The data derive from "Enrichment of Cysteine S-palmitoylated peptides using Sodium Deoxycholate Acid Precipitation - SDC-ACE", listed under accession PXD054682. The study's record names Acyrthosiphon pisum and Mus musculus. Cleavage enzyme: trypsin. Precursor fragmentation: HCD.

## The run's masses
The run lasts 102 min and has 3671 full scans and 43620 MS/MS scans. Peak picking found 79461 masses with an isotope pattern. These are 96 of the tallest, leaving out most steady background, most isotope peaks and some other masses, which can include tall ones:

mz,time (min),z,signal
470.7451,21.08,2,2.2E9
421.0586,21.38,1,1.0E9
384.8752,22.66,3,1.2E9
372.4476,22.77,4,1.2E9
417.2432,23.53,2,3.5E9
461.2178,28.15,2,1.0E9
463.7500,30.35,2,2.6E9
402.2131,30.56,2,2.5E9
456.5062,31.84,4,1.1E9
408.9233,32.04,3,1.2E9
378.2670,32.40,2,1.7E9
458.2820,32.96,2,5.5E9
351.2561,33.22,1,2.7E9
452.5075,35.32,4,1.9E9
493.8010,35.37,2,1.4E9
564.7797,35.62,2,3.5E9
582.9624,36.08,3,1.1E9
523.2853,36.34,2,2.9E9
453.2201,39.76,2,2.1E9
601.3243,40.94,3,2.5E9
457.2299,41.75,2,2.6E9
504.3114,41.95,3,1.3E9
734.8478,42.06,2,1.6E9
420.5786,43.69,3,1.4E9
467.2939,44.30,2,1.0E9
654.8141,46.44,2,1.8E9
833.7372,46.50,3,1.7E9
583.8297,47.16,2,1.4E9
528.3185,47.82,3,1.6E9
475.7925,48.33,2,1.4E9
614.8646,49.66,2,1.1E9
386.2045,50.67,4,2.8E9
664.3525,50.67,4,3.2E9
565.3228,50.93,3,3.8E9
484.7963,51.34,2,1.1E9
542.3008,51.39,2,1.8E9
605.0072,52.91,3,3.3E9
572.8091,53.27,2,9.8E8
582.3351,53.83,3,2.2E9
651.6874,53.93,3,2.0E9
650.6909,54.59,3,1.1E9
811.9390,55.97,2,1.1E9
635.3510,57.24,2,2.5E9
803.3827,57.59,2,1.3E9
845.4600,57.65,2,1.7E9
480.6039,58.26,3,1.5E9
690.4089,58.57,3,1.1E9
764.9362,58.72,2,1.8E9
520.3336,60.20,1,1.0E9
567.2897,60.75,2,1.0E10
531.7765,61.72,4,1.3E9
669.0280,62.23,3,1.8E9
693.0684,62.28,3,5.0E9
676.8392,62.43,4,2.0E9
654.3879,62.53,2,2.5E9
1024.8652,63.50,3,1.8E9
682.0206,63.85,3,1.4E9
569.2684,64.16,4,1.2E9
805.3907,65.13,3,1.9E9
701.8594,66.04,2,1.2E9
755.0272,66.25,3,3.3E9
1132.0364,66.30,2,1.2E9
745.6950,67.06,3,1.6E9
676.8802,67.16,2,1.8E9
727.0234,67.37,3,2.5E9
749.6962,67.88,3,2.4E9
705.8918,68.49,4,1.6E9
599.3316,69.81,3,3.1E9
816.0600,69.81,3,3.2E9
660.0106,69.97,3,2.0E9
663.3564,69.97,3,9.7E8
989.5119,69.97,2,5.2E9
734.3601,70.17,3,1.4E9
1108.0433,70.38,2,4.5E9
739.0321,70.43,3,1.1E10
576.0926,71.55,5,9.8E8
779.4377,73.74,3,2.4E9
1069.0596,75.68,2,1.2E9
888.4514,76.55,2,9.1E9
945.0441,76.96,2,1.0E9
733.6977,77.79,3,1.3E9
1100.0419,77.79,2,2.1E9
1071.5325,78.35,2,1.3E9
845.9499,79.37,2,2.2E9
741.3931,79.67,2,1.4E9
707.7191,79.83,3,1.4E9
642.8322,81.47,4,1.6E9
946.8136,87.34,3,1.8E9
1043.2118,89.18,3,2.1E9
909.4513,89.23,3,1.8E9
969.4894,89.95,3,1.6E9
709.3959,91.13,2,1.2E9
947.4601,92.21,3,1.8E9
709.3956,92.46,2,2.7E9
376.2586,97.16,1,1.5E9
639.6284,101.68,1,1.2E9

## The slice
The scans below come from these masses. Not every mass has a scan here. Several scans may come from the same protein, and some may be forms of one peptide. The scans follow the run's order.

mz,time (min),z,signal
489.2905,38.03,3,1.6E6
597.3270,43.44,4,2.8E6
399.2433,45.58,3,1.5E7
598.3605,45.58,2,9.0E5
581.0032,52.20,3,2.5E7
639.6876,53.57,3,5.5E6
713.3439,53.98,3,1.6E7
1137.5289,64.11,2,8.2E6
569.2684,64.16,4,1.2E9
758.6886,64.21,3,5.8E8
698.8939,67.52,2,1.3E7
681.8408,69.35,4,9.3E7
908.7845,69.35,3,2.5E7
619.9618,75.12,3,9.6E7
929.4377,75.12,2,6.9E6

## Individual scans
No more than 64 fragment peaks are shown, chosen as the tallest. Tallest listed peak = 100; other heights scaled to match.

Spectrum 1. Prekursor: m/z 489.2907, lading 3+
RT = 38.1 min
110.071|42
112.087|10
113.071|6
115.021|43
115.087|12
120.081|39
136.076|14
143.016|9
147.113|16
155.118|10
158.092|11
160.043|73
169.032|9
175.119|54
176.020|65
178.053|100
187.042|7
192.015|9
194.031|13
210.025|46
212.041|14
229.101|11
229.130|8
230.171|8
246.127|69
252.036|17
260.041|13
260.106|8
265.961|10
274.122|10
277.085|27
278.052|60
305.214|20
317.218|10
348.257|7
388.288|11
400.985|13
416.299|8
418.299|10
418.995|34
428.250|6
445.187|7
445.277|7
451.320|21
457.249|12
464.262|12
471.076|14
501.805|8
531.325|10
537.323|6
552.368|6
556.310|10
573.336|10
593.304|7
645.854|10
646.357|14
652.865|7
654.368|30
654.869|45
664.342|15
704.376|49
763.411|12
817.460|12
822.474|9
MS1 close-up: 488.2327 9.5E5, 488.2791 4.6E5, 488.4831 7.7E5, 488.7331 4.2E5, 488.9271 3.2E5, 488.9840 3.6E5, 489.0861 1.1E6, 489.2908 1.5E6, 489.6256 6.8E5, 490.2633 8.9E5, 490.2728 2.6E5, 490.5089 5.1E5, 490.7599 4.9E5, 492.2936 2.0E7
Ion assignments: 175.119 y1 +R, 464.262 y4 +AFA, 593.304 y5 +E, 664.342 y6 +A, 763.411 y7 +V, 501.805 b6(2+), 537.323 b7(2+) +A, 158.092 y1-NH3, 229.130 y2-NH3, 112.087 immonium R-NH3, 120.081 immonium F, 305.214 cleaved tag
Top hit: NRK[+304.2071]VAEAFAR - 0.90
Protein: Glycerol-3-phosphate dehydrogenase [NAD(+)], cytoplasmic (Gpd1, P13707)

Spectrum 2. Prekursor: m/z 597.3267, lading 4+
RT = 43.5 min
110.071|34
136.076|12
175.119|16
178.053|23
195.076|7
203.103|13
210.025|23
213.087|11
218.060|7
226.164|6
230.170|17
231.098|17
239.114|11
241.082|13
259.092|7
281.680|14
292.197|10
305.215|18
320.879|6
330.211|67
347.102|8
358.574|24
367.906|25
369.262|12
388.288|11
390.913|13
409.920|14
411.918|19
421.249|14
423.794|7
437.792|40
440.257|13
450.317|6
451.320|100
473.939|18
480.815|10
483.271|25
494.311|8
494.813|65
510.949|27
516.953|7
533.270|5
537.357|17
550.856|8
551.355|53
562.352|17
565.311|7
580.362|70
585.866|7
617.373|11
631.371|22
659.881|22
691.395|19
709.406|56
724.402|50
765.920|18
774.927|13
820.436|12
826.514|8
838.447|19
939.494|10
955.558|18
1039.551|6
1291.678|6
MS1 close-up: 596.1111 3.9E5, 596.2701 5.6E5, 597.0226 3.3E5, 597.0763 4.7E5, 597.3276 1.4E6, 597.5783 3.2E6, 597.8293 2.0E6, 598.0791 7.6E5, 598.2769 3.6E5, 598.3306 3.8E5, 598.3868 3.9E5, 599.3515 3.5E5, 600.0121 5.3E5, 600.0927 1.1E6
Ion assignments: 451.320 y1 +K[+304.2071], 226.164 y1(2+), 580.362 y2 +E, 709.406 y3 +E, 838.447 y4 +E, 939.494 y5 +T, 369.262 b1(2+) +[+304.2071]-K[+304.2071], 437.792 b2(2+) +H, 292.197 b2(3+), 494.813 b3(2+) +N, 330.211 b3(3+), 551.355 b4(2+) +L, 367.906 b4(3+), 631.371 b5(2+) +C[+57.0215], 421.249 b5(3+), 659.881 b6(2+) +G, 440.257 b6(3+), 724.402 b7(2+) +E, 483.271 b7(3+), 774.927 b8(2+) +T, 516.953 b8(3+), 562.352 y2-H2O, 281.680 y2-H2O(2+), 691.395 y3-H2O, 820.436 y4-H2O, 765.920 b8-H2O(2+), 203.103 int. ET-CO, 213.087 int. ET-H2O, 218.060 int. C[+57.0215]G, 231.098 int. ET, 241.082 int. EE-H2O, 259.092 int. EE, 347.102 int. C[+57.0215]GE, 110.071 immonium H, 305.215 cleaved tag
Top hit: [+304.2071]-K[+304.2071]HNLC[+57.0215]GETEEEK[+304.2071] - 0.99
Protein: Glutathione S-transferase Mu 4 (Gstm4, Q8R5I6)

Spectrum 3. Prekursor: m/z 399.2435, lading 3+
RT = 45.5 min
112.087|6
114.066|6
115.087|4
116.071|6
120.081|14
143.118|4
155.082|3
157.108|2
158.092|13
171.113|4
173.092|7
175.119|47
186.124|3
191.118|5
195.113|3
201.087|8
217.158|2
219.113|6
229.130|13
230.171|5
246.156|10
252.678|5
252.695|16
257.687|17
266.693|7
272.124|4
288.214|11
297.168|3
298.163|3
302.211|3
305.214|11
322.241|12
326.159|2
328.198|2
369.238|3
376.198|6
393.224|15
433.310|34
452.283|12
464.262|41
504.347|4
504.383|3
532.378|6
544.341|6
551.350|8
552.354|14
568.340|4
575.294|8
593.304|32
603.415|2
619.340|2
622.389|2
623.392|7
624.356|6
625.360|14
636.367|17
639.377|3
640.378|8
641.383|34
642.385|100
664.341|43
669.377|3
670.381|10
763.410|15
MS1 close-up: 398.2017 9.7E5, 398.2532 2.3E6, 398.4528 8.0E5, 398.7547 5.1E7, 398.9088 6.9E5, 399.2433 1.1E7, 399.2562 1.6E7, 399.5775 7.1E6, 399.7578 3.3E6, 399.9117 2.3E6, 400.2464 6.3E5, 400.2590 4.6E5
Compared with scan 1, this peptide measures about 270.14 Da lighter. Shared peaks include that scan's y1, y4, y5, y6 and y7.
Ion assignments: 175.119 y1 +R, 246.156 y2 +A, 393.224 y3 +F, 464.262 y4 +A, 593.304 y5 +E, 664.341 y6 +A, 763.410 y7 +V, 433.310 b1 +[+304.2071]-K, 217.158 b1(2+), 532.378 b2 +V, 266.693 b2(2+), 603.415 b3 +A, 302.211 b3(2+), 157.108 y1-H2O, 158.092 y1-NH3, 229.130 y2-NH3, 376.198 y3-NH3, 575.294 y5-H2O, 257.687 b2-H2O(2+), 504.383 a2, 143.118 int. VA-CO, 171.113 int. VA, 173.092 int. AE-CO, 191.118 int. AF-CO, 201.087 int. AE, 219.113 int. AF, 272.124 int. AEA, 112.087 immonium R-NH3, 120.081 immonium F, 305.214 cleaved tag
Top hit: [+304.2071]-KVAEAFAR - 0.95
Protein: Glycerol-3-phosphate dehydrogenase [NAD(+)], cytoplasmic (Gpd1, P13707)

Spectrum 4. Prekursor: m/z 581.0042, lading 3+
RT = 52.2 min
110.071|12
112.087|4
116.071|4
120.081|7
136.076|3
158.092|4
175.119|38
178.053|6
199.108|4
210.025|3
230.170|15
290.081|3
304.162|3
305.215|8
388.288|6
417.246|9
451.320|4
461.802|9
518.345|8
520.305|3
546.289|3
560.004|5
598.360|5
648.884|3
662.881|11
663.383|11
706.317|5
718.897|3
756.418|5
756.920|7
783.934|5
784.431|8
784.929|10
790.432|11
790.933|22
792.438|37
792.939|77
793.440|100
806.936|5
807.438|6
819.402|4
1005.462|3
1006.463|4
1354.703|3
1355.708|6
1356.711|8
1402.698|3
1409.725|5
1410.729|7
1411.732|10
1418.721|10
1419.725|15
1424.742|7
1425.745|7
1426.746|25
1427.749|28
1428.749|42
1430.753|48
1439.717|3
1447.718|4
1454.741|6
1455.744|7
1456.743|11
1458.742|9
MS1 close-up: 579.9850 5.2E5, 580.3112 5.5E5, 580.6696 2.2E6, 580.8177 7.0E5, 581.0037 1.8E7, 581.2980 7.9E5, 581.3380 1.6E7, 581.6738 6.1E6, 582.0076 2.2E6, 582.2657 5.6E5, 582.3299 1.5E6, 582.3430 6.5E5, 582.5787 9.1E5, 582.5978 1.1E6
Ion assignments: 175.119 y1 +R, 304.162 y2 +E, 417.246 y3 +I, 546.289 y4 +E, 706.317 y5 +C[+57.0215], 819.402 y6 +L, 461.802 b3(2+) +[+304.2071]-GQK[+304.2071], 518.345 b4(2+) +L, 598.360 b5(2+) +C[+57.0215], 662.881 b6(2+) +E, 158.092 y1-NH3, 112.087 immonium R-NH3, 305.215 cleaved tag, 663.383 b6(2+) 13C
Top hit: [+304.2071]-GQK[+304.2071]LC[+57.0215]EIER - 0.90
Protein: Protein DEK (Dek, Q7TNV0)

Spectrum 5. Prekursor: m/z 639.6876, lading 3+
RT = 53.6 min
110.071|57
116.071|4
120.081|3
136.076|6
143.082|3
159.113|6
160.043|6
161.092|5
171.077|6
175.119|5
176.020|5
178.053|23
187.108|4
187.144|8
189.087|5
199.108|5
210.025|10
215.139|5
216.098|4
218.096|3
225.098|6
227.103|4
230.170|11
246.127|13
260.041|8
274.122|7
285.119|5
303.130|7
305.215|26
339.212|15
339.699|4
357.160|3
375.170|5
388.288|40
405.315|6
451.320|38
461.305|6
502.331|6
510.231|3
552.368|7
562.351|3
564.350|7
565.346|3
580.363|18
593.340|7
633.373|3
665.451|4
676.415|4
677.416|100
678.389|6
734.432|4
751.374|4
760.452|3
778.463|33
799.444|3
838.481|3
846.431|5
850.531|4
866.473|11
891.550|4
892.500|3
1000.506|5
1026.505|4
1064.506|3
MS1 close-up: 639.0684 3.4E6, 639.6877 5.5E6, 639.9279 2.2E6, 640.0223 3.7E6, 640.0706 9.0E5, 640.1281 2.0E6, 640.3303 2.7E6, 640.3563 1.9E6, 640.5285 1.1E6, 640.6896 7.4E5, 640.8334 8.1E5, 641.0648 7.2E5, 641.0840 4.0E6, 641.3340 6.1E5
Ion assignments: 451.320 y1 +K[+304.2071], 580.363 y2 +E, 677.416 y3 +P, 339.212 y3(2+), 778.463 y4 +T, 891.550 y5 +L, 189.087 b2 +ST, 303.130 b3 +N, 866.473 b5 +MK[+304.2071], 1026.505 b6 +C[+57.0215], 562.351 y2-H2O, 760.452 y4-H2O, 799.444 y8-NH3(2+), 171.077 b2-H2O, 285.119 b3-H2O, 161.092 a2, 838.481 a5, 187.144 int. LT-CO, 199.108 int. TP, 215.139 int. LT, 216.098 int. TN, 227.103 int. PE, 246.127 int. C[+57.0215]L-CO, 274.122 int. C[+57.0215]L, 357.160 int. C[+57.0215]LT-H2O, 375.170 int. C[+57.0215]LT, 564.350 int. MK[+304.2071], 565.346 int. K[+304.2071]C[+57.0215]-CO, 593.340 int. K[+304.2071]C[+57.0215], 678.389 int. NMK[+304.2071], 305.215 cleaved tag
Top hit: STNMK[+304.2071]C[+57.0215]LTPEK[+304.2071] - 0.99
Protein: Coatomer subunit beta (Copb1, Q9JIF7)

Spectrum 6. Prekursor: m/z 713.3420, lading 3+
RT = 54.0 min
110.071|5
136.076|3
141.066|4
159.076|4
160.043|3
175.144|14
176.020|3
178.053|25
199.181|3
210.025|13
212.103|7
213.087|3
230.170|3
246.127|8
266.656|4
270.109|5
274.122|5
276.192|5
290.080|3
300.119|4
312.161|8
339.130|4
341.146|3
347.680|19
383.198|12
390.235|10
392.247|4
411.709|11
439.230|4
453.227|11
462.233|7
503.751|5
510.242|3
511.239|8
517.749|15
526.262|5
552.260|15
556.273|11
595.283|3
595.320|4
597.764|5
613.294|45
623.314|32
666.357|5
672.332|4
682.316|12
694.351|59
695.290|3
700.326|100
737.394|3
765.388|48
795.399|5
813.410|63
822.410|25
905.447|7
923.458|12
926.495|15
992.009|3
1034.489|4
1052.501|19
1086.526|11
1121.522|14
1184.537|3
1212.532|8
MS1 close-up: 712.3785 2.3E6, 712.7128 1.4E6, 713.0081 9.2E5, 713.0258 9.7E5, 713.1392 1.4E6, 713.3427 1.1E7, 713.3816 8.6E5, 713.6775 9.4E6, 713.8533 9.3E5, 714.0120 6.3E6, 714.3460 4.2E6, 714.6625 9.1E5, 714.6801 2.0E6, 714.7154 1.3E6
Ion assignments: nothing assigned
Top hit: none found

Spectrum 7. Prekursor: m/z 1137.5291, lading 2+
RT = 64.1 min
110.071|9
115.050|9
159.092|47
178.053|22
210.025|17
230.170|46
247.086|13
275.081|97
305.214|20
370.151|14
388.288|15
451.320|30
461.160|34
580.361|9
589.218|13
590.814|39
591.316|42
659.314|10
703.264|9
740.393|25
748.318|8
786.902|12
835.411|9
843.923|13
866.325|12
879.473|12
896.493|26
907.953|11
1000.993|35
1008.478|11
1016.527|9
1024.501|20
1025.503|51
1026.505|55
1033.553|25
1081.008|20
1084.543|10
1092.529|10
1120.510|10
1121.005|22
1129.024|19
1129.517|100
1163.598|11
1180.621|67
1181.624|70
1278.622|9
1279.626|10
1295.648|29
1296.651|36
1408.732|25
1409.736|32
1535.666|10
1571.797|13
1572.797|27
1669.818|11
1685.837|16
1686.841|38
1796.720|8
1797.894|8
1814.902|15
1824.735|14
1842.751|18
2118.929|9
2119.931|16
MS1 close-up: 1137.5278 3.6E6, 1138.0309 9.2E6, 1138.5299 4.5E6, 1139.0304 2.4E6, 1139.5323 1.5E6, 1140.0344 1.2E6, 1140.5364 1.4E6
Ion assignments: 451.320 y1 +K[+304.2071], 580.361 y2 +E, 740.393 y3 +C[+57.0215], 896.493 y4 +R, 1033.553 y5 +H, 1180.621 y6 +F, 1295.648 y7 +D, 1408.732 y8 +L, 1571.797 y9 +Y, 1685.837 y10 +N, 275.081 b2 +NC[+57.0215], 461.160 b3 +W, 589.218 b4 +Q, 703.264 b5 +N, 866.325 b6 +Y, 879.473 y4-NH3, 1016.527 y5-NH3, 1163.598 y6-NH3, 1278.622 y7-NH3, 247.086 a2, 1129.024 p-NH3(2+), 110.071 immonium H, 159.092 immonium W, 305.214 cleaved tag, 1181.624 y6 13C, 1279.626 y7-NH3 13C, 1296.651 y7 13C, 1409.736 y8 13C
Top hit: NC[+57.0215]WQNYLDFHRC[+57.0215]EK[+304.2071] - 0.99
Protein: Cytochrome c oxidase subunit 6B1 (Cox6b1, P56391)

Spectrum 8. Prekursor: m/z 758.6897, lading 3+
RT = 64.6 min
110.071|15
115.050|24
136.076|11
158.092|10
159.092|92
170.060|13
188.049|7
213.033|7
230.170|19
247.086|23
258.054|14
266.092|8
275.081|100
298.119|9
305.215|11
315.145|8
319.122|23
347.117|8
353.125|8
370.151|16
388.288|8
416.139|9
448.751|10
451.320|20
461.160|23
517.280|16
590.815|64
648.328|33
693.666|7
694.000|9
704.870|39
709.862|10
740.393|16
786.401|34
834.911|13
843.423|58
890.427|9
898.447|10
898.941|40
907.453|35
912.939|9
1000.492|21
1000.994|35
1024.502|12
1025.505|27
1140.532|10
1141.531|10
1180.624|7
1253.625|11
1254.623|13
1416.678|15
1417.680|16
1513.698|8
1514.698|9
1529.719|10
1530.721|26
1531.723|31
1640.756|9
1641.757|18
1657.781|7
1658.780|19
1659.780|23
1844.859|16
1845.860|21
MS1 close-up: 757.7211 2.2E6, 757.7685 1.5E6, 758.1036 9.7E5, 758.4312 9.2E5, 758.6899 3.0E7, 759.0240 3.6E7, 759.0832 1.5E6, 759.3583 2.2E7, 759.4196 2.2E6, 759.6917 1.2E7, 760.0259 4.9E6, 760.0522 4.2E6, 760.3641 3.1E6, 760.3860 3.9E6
The same neutral mass as scan 7, in a different charge state. Recurring here: that scan's b2, b3, y1, y3 and y6.
Ion assignments: 451.320 y1 +K[+304.2071], 740.393 y3 +C[+57.0215]E, 448.751 y4(2+) +R, 517.280 y5(2+) +H, 1180.624 y6 +F, 590.815 y6(2+), 648.328 y7(2+) +D, 704.870 y8(2+) +L, 786.401 y9(2+) +Y, 843.423 y10(2+) +N, 907.453 y11(2+) +Q, 1000.492 y12(2+) +W, 275.081 b2 +NC[+57.0215], 461.160 b3 +W, 834.911 y10-NH3(2+), 898.447 y11-H2O(2+), 898.941 y11-NH3(2+), 258.054 b2-NH3, 247.086 a2, 315.145 int. WQ, 319.122 int. C[+57.0215]W-CO, 347.117 int. C[+57.0215]W, 110.071 immonium H, 136.076 immonium Y, 159.092 immonium W, 305.215 cleaved tag, 1000.994 y12(2+) 13C
Top hit: NC[+57.0215]WQNYLDFHRC[+57.0215]EK[+304.2071] - 0.99
Protein: Cytochrome c oxidase subunit 6B1 (Cox6b1, P56391)

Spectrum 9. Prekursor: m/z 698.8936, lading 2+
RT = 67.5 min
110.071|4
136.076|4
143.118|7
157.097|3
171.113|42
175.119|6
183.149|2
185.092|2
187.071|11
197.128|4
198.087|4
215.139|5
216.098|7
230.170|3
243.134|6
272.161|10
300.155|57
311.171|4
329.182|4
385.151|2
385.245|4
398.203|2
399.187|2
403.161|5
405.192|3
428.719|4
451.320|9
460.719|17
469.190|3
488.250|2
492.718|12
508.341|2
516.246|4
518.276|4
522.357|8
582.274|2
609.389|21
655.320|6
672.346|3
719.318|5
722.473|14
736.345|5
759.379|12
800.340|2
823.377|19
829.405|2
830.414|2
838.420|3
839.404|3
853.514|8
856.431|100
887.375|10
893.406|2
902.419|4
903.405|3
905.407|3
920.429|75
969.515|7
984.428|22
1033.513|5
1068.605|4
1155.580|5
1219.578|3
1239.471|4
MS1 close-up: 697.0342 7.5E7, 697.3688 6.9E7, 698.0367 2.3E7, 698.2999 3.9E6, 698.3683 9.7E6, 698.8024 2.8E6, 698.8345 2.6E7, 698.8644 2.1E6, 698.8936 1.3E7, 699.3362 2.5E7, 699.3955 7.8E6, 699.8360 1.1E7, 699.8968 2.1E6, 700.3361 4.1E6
Ion assignments: 451.320 y1 +K[+304.2071], 522.357 y2 +A, 609.389 y3 +S, 722.473 y4 +L, 853.514 y5 +M, 1068.605 y7 +SQ, 216.098 b2 +QS, 329.182 b3 +L, 198.087 b2-H2O, 311.171 b3-H2O, 398.203 b4-H2O, 399.187 b4-NH3
Top hit: QSLSQMLSAK[+304.2071] - 0.90
Protein: Coatomer subunit beta (Copb1, Q9JIF7)

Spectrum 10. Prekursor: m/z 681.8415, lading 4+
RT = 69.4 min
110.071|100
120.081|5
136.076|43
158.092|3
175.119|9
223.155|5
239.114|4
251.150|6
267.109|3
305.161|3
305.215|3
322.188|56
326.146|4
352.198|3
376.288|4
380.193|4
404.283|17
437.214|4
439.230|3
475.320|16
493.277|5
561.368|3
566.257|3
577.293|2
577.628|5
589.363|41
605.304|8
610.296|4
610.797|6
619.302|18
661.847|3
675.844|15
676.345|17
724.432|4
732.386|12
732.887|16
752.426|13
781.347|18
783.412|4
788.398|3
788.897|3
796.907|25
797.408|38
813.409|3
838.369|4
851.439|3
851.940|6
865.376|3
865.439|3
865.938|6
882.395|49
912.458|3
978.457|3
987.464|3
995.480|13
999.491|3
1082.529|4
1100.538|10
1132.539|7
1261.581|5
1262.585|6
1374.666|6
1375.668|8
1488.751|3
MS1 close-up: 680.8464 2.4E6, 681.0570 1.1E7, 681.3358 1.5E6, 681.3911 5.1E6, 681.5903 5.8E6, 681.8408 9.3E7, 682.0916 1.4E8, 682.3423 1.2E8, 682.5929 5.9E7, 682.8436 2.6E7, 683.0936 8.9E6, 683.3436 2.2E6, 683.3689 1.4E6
Ion assignments: 175.119 y1 +R, 322.188 y2 +F, 437.214 y3 +D, 566.257 y4 +E, 781.347 y6 +TN, 882.395 y7 +T, 995.480 y8 +I, 1132.539 y9 +H, 1261.581 y10 +E, 1374.666 y11 +L, 404.283 b1 +[+304.2071]-V, 475.320 b2 +A, 589.363 b3 +N, 752.426 b4 +Y, 912.458 b5 +C[+57.0215], 999.491 b6 +S, 1100.538 b7 +T, 619.302 b8(2+) +H, 675.844 b9(2+) +L, 732.386 b10(2+) +L, 796.907 b11(2+) +E, 865.439 b12(2+) +H, 577.293 b12(3+), 158.092 y1-NH3, 305.161 y2-NH3, 865.376 y7-NH3, 978.457 y8-NH3, 1082.529 b7-H2O, 610.296 b8-H2O(2+), 788.398 b11-NH3(2+), 376.288 a1, 561.368 a3, 724.432 a4, 223.155 int. HL-CO, 239.114 int. TH, 251.150 int. HL, 267.109 int. EH, 326.146 int. STH, 352.198 int. THL, 380.193 int. LEH, 439.230 int. STHL, 493.277 int. HLLE, 110.071 immonium H, 120.081 immonium F, 136.076 immonium Y, 305.215 cleaved tag, 577.628 b12(3+) 13C, 610.797 b8-H2O(2+) 13C, 676.345 b9(2+) 13C, 732.887 b10(2+) 13C, 788.897 b11-NH3(2+) 13C, 797.408 b11(2+) 13C, 865.938 b12(2+) 13C, 1262.585 y10 13C, 1375.668 y11 13C
Top hit: [+304.2071]-VANYC[+57.0215]STHLLEHITTNEDFR - 0.99
Protein: Protein phosphatase 1B (Ppm1b, P36993)

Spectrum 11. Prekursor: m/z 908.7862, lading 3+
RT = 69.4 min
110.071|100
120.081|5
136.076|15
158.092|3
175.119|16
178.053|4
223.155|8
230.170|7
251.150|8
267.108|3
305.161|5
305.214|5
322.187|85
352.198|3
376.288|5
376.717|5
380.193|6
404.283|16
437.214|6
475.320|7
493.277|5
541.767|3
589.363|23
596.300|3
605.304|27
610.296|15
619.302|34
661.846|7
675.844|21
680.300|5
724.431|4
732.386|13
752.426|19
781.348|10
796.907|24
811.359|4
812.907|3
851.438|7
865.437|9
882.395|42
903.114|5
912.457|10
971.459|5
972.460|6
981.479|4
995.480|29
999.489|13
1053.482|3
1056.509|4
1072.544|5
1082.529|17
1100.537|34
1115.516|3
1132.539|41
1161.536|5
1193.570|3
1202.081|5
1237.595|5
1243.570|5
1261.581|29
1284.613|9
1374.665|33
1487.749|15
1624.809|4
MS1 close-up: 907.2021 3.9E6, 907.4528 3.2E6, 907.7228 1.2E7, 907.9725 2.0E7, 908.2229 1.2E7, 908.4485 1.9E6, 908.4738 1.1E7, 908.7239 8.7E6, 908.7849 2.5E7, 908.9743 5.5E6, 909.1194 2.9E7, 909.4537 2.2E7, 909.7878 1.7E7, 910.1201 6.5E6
Same neutral mass as scan 10, in a different charge state and at about the same time. Shared peaks include that scan's y2, y3, y6, y7, y8, y9, y10 and y11.
Ion assignments: 175.119 y1 +R, 322.187 y2 +F, 437.214 y3 +D, 680.300 y5 +NE, 781.348 y6 +T, 882.395 y7 +T, 995.480 y8 +I, 1132.539 y9 +H, 1261.581 y10 +E, 1374.665 y11 +L, 1487.749 y12 +L, 1624.809 y13 +H, 812.907 y13(2+), 404.283 b1 +[+304.2071]-V, 475.320 b2 +A, 589.363 b3 +N, 752.426 b4 +Y, 912.457 b5 +C[+57.0215], 999.489 b6 +S, 1100.537 b7 +T, 1237.595 b8 +H, 619.302 b8(2+), 675.844 b9(2+) +L, 732.386 b10(2+) +L, 796.907 b11(2+) +E, 865.437 b12(2+) +H, 1202.081 b18(2+), 158.092 y1-NH3, 305.161 y2-NH3, 1115.516 y9-NH3, 1243.570 y10-H2O, 981.479 b6-H2O, 1082.529 b7-H2O, 610.296 b8-H2O(2+), 1193.570 b18-NH3(2+), 376.288 a1, 724.431 a4, 1072.544 a7, 903.114 p-NH3(3+), 223.155 int. HL-CO, 251.150 int. HL, 267.108 int. EH, 352.198 int. THL, 380.193 int. LEH, 493.277 int. HLLE, 110.071 immonium H, 120.081 immonium F, 136.076 immonium Y, 305.214 cleaved tag
Top hit: [+304.2071]-VANYC[+57.0215]STHLLEHITTNEDFR - 0.99
Protein: Protein phosphatase 1B (Ppm1b, P36993)

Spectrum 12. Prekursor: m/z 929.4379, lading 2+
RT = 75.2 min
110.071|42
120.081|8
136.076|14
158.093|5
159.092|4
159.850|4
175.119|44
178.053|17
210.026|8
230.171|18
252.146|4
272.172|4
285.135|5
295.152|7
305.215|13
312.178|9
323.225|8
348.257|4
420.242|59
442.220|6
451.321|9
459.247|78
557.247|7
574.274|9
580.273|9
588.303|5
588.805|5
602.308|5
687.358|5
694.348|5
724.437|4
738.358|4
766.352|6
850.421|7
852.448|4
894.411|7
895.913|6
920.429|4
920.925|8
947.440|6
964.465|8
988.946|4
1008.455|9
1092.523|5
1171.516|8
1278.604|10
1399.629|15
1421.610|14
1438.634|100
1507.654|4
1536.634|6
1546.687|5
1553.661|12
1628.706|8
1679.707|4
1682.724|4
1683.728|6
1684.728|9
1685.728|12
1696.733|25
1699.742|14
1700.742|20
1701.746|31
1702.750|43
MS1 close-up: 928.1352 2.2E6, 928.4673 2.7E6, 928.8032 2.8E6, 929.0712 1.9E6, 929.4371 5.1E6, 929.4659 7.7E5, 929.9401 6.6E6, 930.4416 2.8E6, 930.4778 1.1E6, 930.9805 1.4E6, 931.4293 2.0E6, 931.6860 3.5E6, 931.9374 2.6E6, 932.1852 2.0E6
Ion assignments: 175.119 y1 +R, 312.178 y2 +H, 459.247 y3 +F, 574.274 y4 +D, 687.358 y5 +L, 850.421 y6 +Y, 964.465 y7 +N, 1092.523 y8 +Q, 1278.604 y9 +W, 1438.634 y10 +C[+57.0215], 420.242 b1 +[+304.2071]-N[+0.9840], 580.273 b2 +C[+57.0215], 766.352 b3 +W, 894.411 b4 +Q, 1008.455 b5 +N, 1171.516 b6 +Y, 1399.629 b8 +LD, 1546.687 b9 +F, 158.093 y1-NH3, 295.152 y2-NH3, 442.220 y3-NH3, 557.247 y4-NH3, 947.440 y7-NH3, 1421.610 y10-NH3, 738.358 a3, 920.429 p-H2O(2+), 920.925 p-NH3(2+), 285.135 int. FH, 110.071 immonium H, 120.081 immonium F, 136.076 immonium Y, 159.092 immonium W, 305.215 cleaved tag
Top hit: [+304.2071]-N[+0.9840]C[+57.0215]WQNYLDFHR - 0.99
Protein: Cytochrome c oxidase subunit 6B1 (Cox6b1, P56391)

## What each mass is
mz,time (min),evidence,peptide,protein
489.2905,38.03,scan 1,NRK[+304.2071]VAEAFAR,Gpd1
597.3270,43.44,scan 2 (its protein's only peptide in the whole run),[+304.2071]-K[+304.2071]HNLC[+57.0215]GETEEEK[+304.2071],Gstm4 (rests on one peptide)
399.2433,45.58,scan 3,[+304.2071]-KVAEAFAR,Gpd1
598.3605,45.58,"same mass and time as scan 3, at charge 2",[+304.2071]-KVAEAFAR,Gpd1
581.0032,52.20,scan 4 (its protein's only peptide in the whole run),[+304.2071]-GQK[+304.2071]LC[+57.0215]EIER,Dek (rests on one peptide)
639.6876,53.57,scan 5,STNMK[+304.2071]C[+57.0215]LTPEK[+304.2071],Copb1
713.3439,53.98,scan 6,not assigned,-
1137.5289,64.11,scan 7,NC[+57.0215]WQNYLDFHRC[+57.0215]EK[+304.2071],Cox6b1
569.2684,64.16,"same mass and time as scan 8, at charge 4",NC[+57.0215]WQNYLDFHRC[+57.0215]EK[+304.2071],Cox6b1
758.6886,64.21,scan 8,NC[+57.0215]WQNYLDFHRC[+57.0215]EK[+304.2071],Cox6b1
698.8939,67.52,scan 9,QSLSQMLSAK[+304.2071],Copb1
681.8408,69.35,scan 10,[+304.2071]-VANYC[+57.0215]STHLLEHITTNEDFR,Ppm1b
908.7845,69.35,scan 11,[+304.2071]-VANYC[+57.0215]STHLLEHITTNEDFR,Ppm1b
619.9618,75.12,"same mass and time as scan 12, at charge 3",[+304.2071]-N[+0.9840]C[+57.0215]WQNYLDFHR,Cox6b1
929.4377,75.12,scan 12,[+304.2071]-N[+0.9840]C[+57.0215]WQNYLDFHR,Cox6b1

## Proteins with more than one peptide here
- Scans 1 and 3: 2 peptides of Glycerol-3-phosphate dehydrogenase [NAD(+)], cytoplasmic (Gpd1, P13707). These scans cover residues 270-279 of its 349 residues.
- Scans 5 and 9: 2 peptides of Coatomer subunit beta (Copb1, Q9JIF7). These scans cover residues 637-646 and 872-882 of its 953 residues.
- Scans 7, 8 and 12: 2 peptides of Cytochrome c oxidase subunit 6B1 (Cox6b1, P56391). These scans cover residues 29-42 of its 86 residues.